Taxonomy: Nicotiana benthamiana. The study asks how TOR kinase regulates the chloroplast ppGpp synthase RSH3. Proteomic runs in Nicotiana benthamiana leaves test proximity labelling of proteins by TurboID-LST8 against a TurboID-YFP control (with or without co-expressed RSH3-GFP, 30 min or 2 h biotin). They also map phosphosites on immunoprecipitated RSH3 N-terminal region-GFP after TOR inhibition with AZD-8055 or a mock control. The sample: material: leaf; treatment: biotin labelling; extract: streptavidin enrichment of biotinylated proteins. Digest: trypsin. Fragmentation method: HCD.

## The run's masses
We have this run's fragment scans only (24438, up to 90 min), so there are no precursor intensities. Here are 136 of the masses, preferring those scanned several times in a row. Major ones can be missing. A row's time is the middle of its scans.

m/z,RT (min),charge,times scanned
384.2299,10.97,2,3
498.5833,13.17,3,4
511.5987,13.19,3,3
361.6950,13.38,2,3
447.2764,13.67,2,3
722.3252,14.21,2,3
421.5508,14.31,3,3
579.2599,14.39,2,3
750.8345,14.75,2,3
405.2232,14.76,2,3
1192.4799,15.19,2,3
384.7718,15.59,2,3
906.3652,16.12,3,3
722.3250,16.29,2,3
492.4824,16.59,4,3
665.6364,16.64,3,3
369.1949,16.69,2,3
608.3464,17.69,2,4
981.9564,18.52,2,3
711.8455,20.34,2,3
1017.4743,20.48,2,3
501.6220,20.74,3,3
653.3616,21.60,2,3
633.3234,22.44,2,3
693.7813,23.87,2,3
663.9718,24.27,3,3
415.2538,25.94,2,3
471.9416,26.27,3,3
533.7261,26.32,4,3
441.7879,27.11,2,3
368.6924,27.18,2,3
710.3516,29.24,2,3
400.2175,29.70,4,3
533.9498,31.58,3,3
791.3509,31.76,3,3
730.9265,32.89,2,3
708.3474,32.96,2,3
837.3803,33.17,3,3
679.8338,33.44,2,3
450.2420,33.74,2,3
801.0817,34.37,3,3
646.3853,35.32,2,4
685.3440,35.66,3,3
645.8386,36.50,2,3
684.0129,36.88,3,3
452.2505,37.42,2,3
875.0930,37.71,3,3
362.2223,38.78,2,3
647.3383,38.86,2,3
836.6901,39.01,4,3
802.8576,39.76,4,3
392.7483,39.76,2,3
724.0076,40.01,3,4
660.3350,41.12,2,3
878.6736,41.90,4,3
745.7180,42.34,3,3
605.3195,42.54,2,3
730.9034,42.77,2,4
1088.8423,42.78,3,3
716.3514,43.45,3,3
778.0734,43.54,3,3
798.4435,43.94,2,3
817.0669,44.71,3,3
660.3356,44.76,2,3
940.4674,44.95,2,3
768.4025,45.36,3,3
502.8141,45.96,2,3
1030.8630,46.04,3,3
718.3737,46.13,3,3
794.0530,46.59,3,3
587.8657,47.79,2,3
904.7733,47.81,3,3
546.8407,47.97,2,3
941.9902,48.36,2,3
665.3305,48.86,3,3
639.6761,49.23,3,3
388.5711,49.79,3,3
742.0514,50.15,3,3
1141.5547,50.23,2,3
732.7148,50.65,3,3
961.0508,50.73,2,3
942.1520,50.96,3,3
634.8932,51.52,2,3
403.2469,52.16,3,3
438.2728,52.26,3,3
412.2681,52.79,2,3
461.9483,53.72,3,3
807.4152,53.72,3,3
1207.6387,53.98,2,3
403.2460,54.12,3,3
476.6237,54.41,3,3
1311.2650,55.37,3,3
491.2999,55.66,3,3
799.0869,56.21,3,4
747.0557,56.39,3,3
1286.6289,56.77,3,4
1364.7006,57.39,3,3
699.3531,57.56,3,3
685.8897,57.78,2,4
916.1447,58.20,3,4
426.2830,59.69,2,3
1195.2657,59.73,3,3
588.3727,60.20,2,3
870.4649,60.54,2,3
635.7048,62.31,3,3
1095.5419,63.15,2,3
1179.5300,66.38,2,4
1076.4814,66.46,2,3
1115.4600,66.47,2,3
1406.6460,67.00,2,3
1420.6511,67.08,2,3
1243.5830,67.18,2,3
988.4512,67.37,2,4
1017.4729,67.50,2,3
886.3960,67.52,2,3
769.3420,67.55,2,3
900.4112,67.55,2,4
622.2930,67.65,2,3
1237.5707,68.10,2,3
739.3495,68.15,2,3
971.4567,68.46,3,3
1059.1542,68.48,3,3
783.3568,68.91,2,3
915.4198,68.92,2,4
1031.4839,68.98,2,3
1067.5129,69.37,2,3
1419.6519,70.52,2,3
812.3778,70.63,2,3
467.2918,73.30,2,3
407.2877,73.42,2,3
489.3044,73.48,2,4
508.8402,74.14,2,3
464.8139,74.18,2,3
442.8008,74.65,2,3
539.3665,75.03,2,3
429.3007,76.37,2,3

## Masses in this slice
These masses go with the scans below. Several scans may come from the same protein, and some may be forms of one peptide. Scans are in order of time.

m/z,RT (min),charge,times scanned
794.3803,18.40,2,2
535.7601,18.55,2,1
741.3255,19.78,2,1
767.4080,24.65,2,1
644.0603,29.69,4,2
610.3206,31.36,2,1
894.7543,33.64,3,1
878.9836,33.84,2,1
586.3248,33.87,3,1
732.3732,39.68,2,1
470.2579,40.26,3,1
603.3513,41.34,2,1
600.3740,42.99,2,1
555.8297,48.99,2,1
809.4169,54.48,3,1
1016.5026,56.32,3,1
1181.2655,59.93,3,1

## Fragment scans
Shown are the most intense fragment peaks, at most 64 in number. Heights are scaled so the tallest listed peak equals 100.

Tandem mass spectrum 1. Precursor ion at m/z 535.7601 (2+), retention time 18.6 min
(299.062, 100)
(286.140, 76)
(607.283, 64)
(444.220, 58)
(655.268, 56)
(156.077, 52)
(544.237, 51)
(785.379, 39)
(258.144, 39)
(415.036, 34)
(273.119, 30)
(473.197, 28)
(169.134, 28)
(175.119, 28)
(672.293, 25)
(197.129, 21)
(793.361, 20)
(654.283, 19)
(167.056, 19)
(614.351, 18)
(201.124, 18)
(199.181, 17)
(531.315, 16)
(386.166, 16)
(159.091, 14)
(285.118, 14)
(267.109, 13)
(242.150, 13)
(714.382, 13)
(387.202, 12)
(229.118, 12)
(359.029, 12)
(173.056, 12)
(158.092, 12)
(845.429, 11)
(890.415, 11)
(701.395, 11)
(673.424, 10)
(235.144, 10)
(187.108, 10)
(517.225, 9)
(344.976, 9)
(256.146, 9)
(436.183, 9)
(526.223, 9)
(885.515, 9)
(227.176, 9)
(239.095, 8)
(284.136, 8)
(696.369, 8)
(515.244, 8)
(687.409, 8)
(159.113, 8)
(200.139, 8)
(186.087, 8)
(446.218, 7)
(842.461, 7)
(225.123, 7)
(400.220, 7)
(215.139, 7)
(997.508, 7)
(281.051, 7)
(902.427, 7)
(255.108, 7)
Peak assignments:
156.077,y1 +H
285.118,y2 +E
386.166,y3 +T
473.197,y4 +S
544.237,y5 +A
672.293,y6 +Q
785.379,y7 +L
173.056,b2 +DG
286.140,b3 +L
267.109,y2-H2O
526.223,y5-H2O
654.283,y6-H2O
655.268,y6-NH3
258.144,a3
400.220,int(LQAS)
Proposed sequence: DGLLQASTEH 99%
From: Hypersensitive-induced response protein 1-like (LOC104223153, A0A1U7VYI0, Nicotiana sylvestris)

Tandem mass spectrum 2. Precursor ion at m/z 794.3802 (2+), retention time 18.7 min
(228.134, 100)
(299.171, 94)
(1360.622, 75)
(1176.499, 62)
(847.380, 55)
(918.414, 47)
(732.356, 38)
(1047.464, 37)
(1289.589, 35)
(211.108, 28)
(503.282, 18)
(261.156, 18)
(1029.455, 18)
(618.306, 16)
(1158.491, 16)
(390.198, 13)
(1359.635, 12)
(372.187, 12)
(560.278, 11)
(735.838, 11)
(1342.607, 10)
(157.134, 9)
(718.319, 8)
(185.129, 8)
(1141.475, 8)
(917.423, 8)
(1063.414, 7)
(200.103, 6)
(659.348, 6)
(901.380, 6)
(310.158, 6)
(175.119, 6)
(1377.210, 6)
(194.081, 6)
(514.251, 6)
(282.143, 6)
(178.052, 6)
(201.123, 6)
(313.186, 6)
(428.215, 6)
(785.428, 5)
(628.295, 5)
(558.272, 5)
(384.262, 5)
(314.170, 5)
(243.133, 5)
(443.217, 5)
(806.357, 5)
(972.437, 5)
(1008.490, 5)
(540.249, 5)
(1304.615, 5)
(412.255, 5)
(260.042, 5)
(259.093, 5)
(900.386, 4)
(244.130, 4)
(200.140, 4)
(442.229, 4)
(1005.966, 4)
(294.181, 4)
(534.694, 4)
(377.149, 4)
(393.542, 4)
Peak assignments: none
Proposed sequence: no confident match

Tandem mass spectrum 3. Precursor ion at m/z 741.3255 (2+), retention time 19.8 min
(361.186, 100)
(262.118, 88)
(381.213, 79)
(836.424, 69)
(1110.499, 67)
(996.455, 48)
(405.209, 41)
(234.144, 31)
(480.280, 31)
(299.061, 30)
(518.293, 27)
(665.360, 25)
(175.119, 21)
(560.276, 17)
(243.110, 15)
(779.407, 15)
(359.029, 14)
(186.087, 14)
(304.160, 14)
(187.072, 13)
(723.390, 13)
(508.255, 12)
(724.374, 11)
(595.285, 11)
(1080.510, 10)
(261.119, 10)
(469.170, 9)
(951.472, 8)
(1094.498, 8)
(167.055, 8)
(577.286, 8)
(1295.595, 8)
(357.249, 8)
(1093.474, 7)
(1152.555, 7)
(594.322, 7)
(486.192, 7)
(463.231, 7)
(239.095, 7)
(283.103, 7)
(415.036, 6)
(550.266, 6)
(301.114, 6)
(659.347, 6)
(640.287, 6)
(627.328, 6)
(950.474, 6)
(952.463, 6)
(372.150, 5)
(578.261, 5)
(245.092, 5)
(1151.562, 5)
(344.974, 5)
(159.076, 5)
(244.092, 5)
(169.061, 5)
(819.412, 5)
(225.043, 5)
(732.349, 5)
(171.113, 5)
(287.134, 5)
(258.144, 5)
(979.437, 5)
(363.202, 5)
Peak assignments:
175.119,y1 +R
304.160,y2 +E
405.209,y3 +T
518.293,y4 +L
665.360,y5 +F
779.407,y6 +N
836.424,y7 +G
996.455,y8 +C(cam)
1110.499,y9 +N
187.072,b2 +AD
244.092,b3 +G
372.150,b4 +Q
486.192,b5 +N
287.134,y2-NH3
979.437,y8-NH3
1093.474,y9-NH3
169.061,b2-H2O
469.170,b5-NH3
159.076,a2
301.114,int(DGQ)
Proposed sequence: ADGQNC(cam)GNFLTER 99%
From: Methylesterase 11, chloroplastic isoform X2 (LOC104244314, A0A1U7Y7W5, Nicotiana sylvestris)

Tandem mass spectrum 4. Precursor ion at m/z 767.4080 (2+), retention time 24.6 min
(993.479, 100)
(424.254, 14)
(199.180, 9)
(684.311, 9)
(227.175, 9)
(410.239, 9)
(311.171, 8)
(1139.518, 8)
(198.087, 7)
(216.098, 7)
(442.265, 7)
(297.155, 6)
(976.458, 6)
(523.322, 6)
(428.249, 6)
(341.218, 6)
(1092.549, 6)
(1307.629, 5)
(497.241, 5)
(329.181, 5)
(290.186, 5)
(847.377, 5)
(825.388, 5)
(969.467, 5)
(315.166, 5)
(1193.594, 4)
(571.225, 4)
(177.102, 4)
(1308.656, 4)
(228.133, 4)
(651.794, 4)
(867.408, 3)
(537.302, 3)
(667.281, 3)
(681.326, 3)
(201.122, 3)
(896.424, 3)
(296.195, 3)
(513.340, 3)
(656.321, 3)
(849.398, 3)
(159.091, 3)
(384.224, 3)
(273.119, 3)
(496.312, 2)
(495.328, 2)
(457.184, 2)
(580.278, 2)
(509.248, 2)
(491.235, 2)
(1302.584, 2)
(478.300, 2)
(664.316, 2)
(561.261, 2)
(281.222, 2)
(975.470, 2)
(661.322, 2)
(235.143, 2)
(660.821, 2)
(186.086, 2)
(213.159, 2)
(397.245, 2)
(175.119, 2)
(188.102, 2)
Peak assignments:
537.302,y4
825.388,y6 +C(cam)Q
896.424,y7 +A
993.479,y8 +P
497.241,y8^2+
1092.549,y9 +V
1193.594,y10 +T
1307.629,y11 +N
227.175,b2 +IL
341.218,b3 +N
442.265,b4 +T
976.458,y8-NH3
424.254,b4-H2O
523.322,b5-H2O
199.180,a2
188.102,int(NT-CO)
198.087,int(NT-H2O)
201.122,int(TV)
216.098,int(NT)
228.133,int(LN)
297.155,int(NTV-H2O)
311.171,int(LNT-H2O)
315.166,int(NTV)
329.181,int(LNT)
428.249,int(LNTV)
457.184,int(PAC(cam)Q)
571.225,int(PAC(cam)QN)
684.311,int(PAC(cam)QNL)
Proposed sequence: ILNTVPAC(cam)QNLYK 99%
From: Protein-tyrosine-phosphatase IBR5-like (LOC104213266, A0A1U7VGQ7, Nicotiana sylvestris)

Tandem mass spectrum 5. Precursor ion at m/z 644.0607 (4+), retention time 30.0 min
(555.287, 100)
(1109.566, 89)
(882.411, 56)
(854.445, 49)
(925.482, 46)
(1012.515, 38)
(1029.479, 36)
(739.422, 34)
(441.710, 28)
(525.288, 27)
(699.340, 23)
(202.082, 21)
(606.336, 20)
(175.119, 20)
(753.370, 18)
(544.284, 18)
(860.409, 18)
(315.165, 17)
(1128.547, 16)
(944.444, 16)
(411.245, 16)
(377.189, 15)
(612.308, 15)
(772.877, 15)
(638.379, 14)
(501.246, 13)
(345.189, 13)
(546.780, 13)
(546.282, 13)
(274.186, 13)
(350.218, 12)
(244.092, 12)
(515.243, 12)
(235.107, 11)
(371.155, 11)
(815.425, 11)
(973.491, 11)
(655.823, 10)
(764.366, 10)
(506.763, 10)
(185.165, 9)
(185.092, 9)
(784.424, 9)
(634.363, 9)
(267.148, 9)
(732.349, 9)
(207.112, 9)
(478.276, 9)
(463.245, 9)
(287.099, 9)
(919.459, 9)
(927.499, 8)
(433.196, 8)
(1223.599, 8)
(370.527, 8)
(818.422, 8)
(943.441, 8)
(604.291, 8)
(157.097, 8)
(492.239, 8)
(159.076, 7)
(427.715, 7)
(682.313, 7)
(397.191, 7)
Peak assignments: none
Proposed sequence: no confident match

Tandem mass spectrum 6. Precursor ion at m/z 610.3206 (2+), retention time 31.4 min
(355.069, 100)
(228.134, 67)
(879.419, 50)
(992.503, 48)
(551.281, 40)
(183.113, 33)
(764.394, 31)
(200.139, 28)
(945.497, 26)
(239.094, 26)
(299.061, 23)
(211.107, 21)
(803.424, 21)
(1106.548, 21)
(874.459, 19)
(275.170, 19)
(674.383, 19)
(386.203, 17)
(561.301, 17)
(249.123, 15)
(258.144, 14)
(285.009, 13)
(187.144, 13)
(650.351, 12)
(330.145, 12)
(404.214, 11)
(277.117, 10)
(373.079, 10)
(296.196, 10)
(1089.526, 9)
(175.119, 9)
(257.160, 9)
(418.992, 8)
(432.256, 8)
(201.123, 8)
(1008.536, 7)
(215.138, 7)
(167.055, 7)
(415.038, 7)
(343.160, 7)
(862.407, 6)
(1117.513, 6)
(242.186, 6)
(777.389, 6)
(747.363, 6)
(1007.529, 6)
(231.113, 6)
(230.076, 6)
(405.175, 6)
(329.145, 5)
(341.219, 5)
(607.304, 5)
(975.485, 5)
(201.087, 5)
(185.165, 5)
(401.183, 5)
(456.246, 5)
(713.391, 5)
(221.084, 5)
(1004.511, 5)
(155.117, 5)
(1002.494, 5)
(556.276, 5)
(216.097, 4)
Peak assignments:
275.170,y2 +QK
404.214,y3 +E
551.281,y4 +F
650.351,y5 +V
764.394,y6 +N
879.419,y7 +D
992.503,y8 +L
1106.548,y9 +N
228.134,b2 +LN
341.219,b3 +L
456.246,b4 +D
257.160,y2-H2O
258.144,y2-NH3
386.203,y3-H2O
747.363,y6-NH3
975.485,y8-NH3
1089.526,y9-NH3
211.107,b2-NH3
200.139,a2
230.076,int(DN)
329.145,int(DNV)
343.160,int(NLD)
405.175,int(FEQ)
Proposed sequence: LNLDNVFEQK 99%
From: a variant or close relative of Hypersensitive-induced response protein 1-like (LOC104223153, A0A1U7VYI0, Nicotiana sylvestris)
Probably mixed in: EFAAEIESLGR (2+), giving y1 175.119, b2 277.117, y4 432.256, y5 561.301, y6 674.383, y7 803.424, y8 874.459, y9 945.497

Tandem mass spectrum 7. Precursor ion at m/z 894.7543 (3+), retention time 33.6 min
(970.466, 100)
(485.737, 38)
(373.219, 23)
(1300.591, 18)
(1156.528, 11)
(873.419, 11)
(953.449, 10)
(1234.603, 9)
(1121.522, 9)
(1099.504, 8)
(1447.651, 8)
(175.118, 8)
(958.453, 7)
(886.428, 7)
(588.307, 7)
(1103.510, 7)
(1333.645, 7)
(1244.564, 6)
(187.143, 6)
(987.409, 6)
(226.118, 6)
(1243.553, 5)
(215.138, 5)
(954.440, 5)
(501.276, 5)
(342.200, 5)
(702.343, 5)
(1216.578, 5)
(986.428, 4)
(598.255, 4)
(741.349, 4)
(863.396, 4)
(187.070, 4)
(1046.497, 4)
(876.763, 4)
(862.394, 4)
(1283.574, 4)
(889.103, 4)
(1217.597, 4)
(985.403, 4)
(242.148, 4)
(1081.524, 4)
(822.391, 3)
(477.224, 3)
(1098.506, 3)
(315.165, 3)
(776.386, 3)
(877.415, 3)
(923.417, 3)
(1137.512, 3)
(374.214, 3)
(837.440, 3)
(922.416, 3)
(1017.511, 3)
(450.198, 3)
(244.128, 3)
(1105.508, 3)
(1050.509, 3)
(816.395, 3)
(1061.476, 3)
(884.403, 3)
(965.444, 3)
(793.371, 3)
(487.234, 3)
Peak assignments:
175.118,y1 +R
373.219,y3 +PT
501.276,y4 +Q
588.307,y5 +S
702.343,y6 +N
816.395,y7 +N
873.419,y8 +G
970.466,y9 +P
485.737,y9^2+
1099.504,y10 +E
1156.528,y11 +G
1243.553,y12 +S
1300.591,y13 +G
1447.651,y14 +F
862.394,y16^2+ +YL
1098.506,y21^2+
244.128,b3 +GVS
315.165,b4 +A
958.453,b12
1121.522,b13 +Y
1234.603,b14 +L
953.449,y9-NH3
477.224,y9-NH3^2+
1283.574,y13-NH3
226.118,b3-H2O
884.403,b11-NH3
1103.510,b13-H2O
1216.578,b14-H2O
187.070,int(GE)
598.255,int(PGNNSQ)
1244.564,y12 M+1
Proposed sequence: GVSAGGGQSSLGYLFGSGEPGNNSQPTR with an M+1 precursor 99%
From: Methylesterase 11, chloroplastic isoform X2 (LOC104244314, A0A1U7Y7W5, Nicotiana sylvestris)

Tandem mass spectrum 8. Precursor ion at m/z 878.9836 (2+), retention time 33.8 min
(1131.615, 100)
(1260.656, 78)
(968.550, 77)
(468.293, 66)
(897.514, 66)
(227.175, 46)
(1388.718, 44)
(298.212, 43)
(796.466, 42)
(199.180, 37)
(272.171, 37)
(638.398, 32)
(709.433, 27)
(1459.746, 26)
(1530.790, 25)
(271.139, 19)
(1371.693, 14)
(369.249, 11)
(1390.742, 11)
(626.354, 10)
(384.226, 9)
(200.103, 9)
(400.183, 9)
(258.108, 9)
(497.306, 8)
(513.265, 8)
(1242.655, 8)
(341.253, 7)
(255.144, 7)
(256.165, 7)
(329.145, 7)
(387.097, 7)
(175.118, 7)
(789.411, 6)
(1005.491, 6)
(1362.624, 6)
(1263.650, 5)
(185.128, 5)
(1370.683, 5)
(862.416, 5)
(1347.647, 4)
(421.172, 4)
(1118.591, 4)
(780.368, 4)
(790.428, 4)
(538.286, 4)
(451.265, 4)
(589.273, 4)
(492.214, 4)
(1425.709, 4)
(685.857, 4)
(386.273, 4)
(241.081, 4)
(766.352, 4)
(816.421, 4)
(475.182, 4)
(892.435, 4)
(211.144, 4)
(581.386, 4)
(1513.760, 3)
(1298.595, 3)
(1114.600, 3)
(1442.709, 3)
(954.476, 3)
Peak assignments:
175.118,y1 +R
272.171,y2 +P
468.293,y4 +PV
638.398,y6 +GL
709.433,y7 +A
796.466,y8 +S
897.514,y9 +T
968.550,y10 +A
1131.615,y11 +Y
1260.656,y12 +E
1388.718,y13 +Q
1459.746,y14 +A
1530.790,y15 +A
227.175,b2 +LL
298.212,b3 +A
369.249,b4 +A
497.306,b5 +Q
626.354,b6 +E
789.411,b7 +Y
255.144,y2-NH3
451.265,y4-NH3
1242.655,y12-H2O
1371.693,y13-NH3
685.857,y13-H2O^2+
1513.760,y15-NH3
199.180,a2
341.253,a4
185.128,int(LA)
200.103,int(AQ)
211.144,int(LP)
256.165,int(LAA)
258.108,int(QE)
271.139,int(AAQ)
329.145,int(AQE)
384.226,int(LAAQ)
400.183,int(AAQE)
421.172,int(QEY)
Proposed sequence: LLAAQEYATSAGLPVPR 99%
From: 1-acylglycerol-3-phosphate O-acyltransferase (LOC104218309, A0A1U7VXG0, Nicotiana sylvestris)

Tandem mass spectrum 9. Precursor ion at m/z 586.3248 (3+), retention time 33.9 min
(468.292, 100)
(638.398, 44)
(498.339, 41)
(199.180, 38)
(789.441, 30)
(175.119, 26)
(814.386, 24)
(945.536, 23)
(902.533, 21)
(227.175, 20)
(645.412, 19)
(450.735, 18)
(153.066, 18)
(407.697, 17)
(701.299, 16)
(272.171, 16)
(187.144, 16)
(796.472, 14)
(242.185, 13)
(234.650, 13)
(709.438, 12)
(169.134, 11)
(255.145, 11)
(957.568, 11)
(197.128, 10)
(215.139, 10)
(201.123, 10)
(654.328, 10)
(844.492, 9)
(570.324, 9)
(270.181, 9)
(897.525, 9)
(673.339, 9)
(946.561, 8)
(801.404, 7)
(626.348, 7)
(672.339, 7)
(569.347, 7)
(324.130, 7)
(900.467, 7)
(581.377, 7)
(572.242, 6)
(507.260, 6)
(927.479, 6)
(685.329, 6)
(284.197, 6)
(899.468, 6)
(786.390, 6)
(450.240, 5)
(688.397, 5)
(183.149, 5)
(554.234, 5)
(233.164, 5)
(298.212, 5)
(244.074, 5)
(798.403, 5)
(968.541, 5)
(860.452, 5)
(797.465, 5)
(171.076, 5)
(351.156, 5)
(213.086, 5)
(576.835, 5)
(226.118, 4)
The same neutral mass as scan 8, in a different charge state and at about the same time. Recurring here: scan 8's y1, y2, y4, y6, y7, y8, y9 and y10.
Peak assignments:
175.119,y1 +R
272.171,y2 +P
468.292,y4 +PV
234.650,y4^2+
581.377,y5 +L
638.398,y6 +G
709.438,y7 +A
796.472,y8 +S
897.525,y9 +T
968.541,y10 +A
227.175,b2 +LL
298.212,b3 +A
626.348,b6 +AQE
860.452,b8 +YA
255.145,y2-NH3
199.180,a2
Proposed sequence: LLAAQEYATSAGLPVPR 99%
From: 1-acylglycerol-3-phosphate O-acyltransferase (LOC104218309, A0A1U7VXG0, Nicotiana sylvestris)
Probably mixed in: LLGVTSLDVVR (2+), giving b3 284.197, y6 688.397, y7 789.441, y9 945.536

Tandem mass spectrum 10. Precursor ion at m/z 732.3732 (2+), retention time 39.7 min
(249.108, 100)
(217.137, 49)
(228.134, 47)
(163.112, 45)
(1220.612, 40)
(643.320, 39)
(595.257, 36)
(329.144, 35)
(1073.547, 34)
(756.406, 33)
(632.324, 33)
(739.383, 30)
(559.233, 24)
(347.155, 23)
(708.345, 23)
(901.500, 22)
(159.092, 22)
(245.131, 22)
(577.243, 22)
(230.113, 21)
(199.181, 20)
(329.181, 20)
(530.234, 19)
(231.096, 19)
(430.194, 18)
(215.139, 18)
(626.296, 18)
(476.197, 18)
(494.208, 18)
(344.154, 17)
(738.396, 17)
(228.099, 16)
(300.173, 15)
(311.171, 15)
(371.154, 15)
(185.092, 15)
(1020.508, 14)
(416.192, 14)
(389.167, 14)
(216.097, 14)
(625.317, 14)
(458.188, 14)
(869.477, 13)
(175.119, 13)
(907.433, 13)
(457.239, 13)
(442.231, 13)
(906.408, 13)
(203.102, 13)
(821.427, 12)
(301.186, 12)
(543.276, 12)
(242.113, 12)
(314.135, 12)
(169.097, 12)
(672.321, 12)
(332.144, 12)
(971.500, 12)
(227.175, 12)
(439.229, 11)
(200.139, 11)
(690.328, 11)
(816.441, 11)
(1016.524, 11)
Peak assignments: none
Proposed sequence: unknown

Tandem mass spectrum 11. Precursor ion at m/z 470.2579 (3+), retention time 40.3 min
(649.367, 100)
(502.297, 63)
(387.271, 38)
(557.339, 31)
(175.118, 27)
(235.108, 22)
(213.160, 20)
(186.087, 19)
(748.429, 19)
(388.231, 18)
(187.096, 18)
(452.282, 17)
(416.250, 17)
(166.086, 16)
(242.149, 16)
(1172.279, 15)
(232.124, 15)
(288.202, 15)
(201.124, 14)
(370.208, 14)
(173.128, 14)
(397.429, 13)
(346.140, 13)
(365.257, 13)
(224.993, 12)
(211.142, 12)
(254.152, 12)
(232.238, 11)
Peak assignments:
175.118,y1 +R
288.202,y2 +I
387.271,y3 +V
502.297,y4 +D
649.367,y5 +F
748.429,y6 +V
186.087,b2 +GQ
213.160,int(VI)
235.108,int(AY)
242.149,int(QI)
370.208,int(QIQ)
Proposed sequence: GQIQAYVFDVIR 99%
From: Hypersensitive-induced response protein 1-like (LOC104223153, A0A1U7VYI0, Nicotiana sylvestris)

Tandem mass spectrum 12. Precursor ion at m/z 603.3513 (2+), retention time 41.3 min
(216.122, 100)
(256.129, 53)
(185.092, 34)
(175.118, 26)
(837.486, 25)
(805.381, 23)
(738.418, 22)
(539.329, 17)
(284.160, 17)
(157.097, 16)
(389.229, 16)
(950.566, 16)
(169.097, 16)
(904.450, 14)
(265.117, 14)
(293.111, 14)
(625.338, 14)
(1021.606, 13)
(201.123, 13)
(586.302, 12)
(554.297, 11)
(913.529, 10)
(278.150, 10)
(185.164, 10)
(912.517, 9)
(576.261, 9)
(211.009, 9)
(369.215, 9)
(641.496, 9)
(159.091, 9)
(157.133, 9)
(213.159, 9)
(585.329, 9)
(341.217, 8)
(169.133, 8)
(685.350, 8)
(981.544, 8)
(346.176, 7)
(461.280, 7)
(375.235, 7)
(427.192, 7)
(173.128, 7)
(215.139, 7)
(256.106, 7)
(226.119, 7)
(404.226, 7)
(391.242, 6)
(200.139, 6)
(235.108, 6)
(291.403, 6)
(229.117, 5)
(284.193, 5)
Peak assignments:
278.150,y2 +MK
391.242,y3 +L
554.297,y4 +Y
625.338,y5 +A
738.418,y6 +I
837.486,y7 +V
950.566,y8 +I
1021.606,y9 +A
185.092,b2 +SP
256.129,b3 +A
369.215,b4 +I
157.097,a2
341.217,a4
Proposed sequence: SPAIVIAYLMK 99%
From: Protein-tyrosine-phosphatase IBR5-like (LOC104213266, A0A1U7VGQ7, Nicotiana sylvestris)

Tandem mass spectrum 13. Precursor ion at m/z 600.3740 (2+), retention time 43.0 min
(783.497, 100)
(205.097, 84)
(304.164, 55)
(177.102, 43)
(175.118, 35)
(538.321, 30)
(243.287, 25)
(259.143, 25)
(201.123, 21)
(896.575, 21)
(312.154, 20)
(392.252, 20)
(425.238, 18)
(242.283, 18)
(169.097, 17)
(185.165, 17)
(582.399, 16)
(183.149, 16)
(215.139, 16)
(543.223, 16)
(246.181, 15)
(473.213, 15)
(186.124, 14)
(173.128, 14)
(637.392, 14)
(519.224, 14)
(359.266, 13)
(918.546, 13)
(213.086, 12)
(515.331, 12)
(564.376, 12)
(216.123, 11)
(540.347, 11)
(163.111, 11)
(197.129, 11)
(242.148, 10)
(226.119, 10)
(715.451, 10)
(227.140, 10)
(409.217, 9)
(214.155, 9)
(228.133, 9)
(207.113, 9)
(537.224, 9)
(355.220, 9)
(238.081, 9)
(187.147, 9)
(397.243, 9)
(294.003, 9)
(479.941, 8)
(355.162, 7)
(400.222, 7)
Peak assignments:
246.181,y2 +VK
359.266,y3 +L
783.497,y7
392.252,y7^2+
896.575,y8 +L
205.097,b2 +GF
304.164,b3 +V
177.102,a2
312.154,int(PDV)
425.238,int(VLPD)
538.321,int(PDVIL)
637.392,int(PDVILV)
Proposed sequence: GFVLPDVILVK 70%
From: 60S ribosomal export protein NMD3 (LOC107806458, A0A1S4BB49, Nicotiana tabacum), if the peptide is right

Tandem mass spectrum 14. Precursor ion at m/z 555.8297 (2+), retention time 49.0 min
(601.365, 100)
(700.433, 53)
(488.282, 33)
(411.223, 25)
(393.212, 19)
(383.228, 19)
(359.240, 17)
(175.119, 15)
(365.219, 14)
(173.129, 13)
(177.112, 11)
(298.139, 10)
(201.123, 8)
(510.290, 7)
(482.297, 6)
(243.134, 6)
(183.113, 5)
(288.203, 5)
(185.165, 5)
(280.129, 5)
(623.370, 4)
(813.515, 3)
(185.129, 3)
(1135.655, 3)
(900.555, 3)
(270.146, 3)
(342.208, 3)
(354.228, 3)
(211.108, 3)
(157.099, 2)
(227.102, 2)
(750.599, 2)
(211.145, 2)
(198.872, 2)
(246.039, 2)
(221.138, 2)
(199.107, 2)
Peak assignments:
175.119,y1 +R
288.203,y2 +I
359.240,y3 +A
488.282,y4 +E
601.365,y5 +L
700.433,y6 +V
813.515,y7 +L
900.555,y8 +S
211.108,b2 +(pyro)-QV
298.139,b3 +S
411.223,b4 +L
510.290,b5 +V
623.370,b6 +L
280.129,b3-H2O
393.212,b4-H2O
183.113,a2
270.146,a3
383.228,a4
482.297,a5
173.129,int(SL-CO)
185.129,int(AI)
201.123,int(SL)
243.134,int(LE)
Proposed sequence: (pyro)-QVSLVLEAIR 99%
From: Cytochrome P450 734A1 (LOC104237591, A0A1U7XT46, Nicotiana sylvestris)

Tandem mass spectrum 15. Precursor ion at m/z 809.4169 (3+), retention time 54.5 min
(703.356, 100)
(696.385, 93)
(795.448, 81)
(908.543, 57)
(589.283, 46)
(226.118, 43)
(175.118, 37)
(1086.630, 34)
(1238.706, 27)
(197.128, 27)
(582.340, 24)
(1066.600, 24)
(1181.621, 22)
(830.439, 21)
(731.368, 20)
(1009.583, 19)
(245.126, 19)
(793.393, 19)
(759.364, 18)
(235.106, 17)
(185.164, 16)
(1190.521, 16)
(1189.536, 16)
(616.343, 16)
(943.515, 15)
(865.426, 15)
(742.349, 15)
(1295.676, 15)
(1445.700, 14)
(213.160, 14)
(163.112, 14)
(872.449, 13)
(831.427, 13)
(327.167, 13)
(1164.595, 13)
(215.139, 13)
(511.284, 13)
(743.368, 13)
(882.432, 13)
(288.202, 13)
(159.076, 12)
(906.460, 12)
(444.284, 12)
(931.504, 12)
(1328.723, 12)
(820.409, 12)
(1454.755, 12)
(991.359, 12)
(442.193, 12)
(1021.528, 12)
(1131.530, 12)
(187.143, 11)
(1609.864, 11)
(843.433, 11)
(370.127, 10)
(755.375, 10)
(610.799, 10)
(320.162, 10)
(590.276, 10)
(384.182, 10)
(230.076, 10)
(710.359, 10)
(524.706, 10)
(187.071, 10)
Peak assignments:
175.118,y1 +R
288.202,y2 +L
582.340,y4 +FF
696.385,y5 +N
795.448,y6 +V
908.543,y7 +L
1009.583,y8 +T
1066.600,y9 +G
1181.621,y10 +D
1295.676,y11 +N
759.364,b7
872.449,b8 +L
1164.595,y10-NH3
742.349,b7-NH3
235.106,a2
731.368,a7
327.167,int(PQT)
442.193,int(DPQT)
Proposed sequence: FDPQTGLLTGTNDGTLVNFFLR 99%
From: UDP-N-acetylglucosamine--dolichyl-phosphate N-acetylglucosaminephosphotransferase (LOC104233159, A0A1U7XCX9, Nicotiana sylvestris)

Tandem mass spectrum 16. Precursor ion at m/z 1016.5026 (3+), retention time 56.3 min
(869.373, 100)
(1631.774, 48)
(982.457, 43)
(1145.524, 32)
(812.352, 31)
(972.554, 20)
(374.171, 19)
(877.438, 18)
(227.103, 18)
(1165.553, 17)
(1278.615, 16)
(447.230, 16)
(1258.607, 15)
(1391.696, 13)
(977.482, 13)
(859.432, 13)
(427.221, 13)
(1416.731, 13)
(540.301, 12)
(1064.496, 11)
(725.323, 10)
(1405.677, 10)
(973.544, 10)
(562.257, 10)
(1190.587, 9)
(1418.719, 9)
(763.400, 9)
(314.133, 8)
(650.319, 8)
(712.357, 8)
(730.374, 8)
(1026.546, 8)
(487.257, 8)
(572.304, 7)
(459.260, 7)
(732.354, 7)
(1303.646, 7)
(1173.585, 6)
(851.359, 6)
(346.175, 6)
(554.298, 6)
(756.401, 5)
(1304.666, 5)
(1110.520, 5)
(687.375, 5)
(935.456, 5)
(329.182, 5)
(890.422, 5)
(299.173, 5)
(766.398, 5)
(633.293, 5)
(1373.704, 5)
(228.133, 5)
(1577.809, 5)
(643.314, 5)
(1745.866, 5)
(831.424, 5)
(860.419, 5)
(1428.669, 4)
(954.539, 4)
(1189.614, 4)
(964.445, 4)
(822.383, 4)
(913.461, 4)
Peak assignments:
447.230,y4
562.257,y5 +D
725.323,y6 +Y
812.352,y7 +S
869.373,y8 +G
982.457,y9 +L
1145.524,y10 +Y
1258.607,y11 +L
1405.677,y12 +F
1631.774,y14 +PE
572.304,b6
730.374,b8 +SA
877.438,b9 +F
1303.646,b13
1416.731,b14 +L
851.359,y8-H2O
964.445,y9-H2O
554.298,b6-H2O
712.357,b8-H2O
859.432,b9-H2O
860.419,b9-NH3
227.103,int(PE)
228.133,int(QV)
314.133,int(PSE)
329.182,int(SIQ)
374.171,int(PEF)
427.221,int(PSEI)
487.257,int(LPEF)
540.301,int(PSEIL)
650.319,int(PEFLY)
763.400,int(PEFLYL)
Proposed sequence: GSSIQVSAFPSEILPEFLYLGSYDNASR 99%
From: Protein-tyrosine-phosphatase IBR5-like (LOC104213266, A0A1U7VGQ7, Nicotiana sylvestris)

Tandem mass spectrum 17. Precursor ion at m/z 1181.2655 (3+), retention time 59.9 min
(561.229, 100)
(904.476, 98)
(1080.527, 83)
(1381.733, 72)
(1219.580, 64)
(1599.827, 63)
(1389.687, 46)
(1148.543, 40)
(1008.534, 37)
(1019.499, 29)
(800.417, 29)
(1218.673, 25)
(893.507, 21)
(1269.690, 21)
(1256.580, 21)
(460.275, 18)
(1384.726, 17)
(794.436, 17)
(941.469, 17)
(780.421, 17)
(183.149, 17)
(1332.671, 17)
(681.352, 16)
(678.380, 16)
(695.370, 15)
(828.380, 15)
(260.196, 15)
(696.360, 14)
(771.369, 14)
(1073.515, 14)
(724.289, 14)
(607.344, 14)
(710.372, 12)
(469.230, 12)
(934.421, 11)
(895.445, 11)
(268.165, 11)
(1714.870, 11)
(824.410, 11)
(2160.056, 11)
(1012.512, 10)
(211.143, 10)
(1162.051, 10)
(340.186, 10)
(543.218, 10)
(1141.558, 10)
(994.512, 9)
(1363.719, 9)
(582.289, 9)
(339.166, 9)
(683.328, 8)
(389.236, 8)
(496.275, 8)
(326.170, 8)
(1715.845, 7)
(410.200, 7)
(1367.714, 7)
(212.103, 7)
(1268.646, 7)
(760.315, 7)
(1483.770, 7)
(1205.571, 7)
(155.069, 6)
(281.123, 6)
Peak assignments: none
Proposed sequence: not identified

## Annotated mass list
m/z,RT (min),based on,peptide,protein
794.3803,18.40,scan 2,unassigned,-
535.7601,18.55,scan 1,DGLLQASTEH,Hypersensitive-induced response protein 1-like (A0A1U7VYI0)
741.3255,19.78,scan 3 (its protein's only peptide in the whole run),ADGQNC(cam)GNFLTER,"Methylesterase 11, chloroplastic isoform X2 (A0A1U7Y7W5) (rests on one peptide)"
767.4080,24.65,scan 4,ILNTVPAC(cam)QNLYK,Protein-tyrosine-phosphatase IBR5-like (A0A1U7VGQ7)
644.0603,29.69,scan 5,unassigned,-
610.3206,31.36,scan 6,LNLDNVFEQK,a variant or close relative of Hypersensitive-induced response protein 1-like (A0A1U7VYI0)
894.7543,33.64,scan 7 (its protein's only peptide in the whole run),GVSAGGGQSSLGYLFGSGEPGNNSQPTR with an M+1 precursor,"Methylesterase 11, chloroplastic isoform X2 (A0A1U7Y7W5) (rests on one peptide)"
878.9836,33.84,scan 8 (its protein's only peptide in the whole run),LLAAQEYATSAGLPVPR,1-acylglycerol-3-phosphate O-acyltransferase (A0A1U7VXG0) (rests on one peptide)
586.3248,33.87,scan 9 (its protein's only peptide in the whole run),LLAAQEYATSAGLPVPR,1-acylglycerol-3-phosphate O-acyltransferase (A0A1U7VXG0) (rests on one peptide)
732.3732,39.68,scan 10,unassigned,-
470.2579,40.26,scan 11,GQIQAYVFDVIR,Hypersensitive-induced response protein 1-like (A0A1U7VYI0)
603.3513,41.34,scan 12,SPAIVIAYLMK,Protein-tyrosine-phosphatase IBR5-like (A0A1U7VGQ7)
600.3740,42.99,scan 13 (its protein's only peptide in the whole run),GFVLPDVILVK (uncertain),"60S ribosomal export protein NMD3 (A0A1S4BB49), if the peptide is right (rests on one peptide)"
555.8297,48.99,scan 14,(pyro)-QVSLVLEAIR,Cytochrome P450 734A1 (A0A1U7XT46)
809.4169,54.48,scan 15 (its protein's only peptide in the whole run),FDPQTGLLTGTNDGTLVNFFLR,UDP-N-acetylglucosamine--dolichyl-phosphate N-acetylglucosaminephosphotransferase (A0A1U7XCX9) (rests on one peptide)
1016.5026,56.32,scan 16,GSSIQVSAFPSEILPEFLYLGSYDNASR,Protein-tyrosine-phosphatase IBR5-like (A0A1U7VGQ7)
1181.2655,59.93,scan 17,unassigned,-

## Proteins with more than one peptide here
- Scans 1, 6 and 11: 3 peptides of Hypersensitive-induced response protein 1-like (LOC104223153, A0A1U7VYI0, Nicotiana sylvestris) or of its close relatives.
- Scans 3 and 7: 2 peptides of Methylesterase 11, chloroplastic isoform X2 (LOC104244314, A0A1U7Y7W5, Nicotiana sylvestris). These scans cover residues 370-397 and 438-450 of its 478 residues.
- Scans 4, 12 and 16: 3 peptides of Protein-tyrosine-phosphatase IBR5-like (LOC104213266, A0A1U7VGQ7, Nicotiana sylvestris). These scans cover residues 40-67, 79-91 and 135-145 of its 273 residues.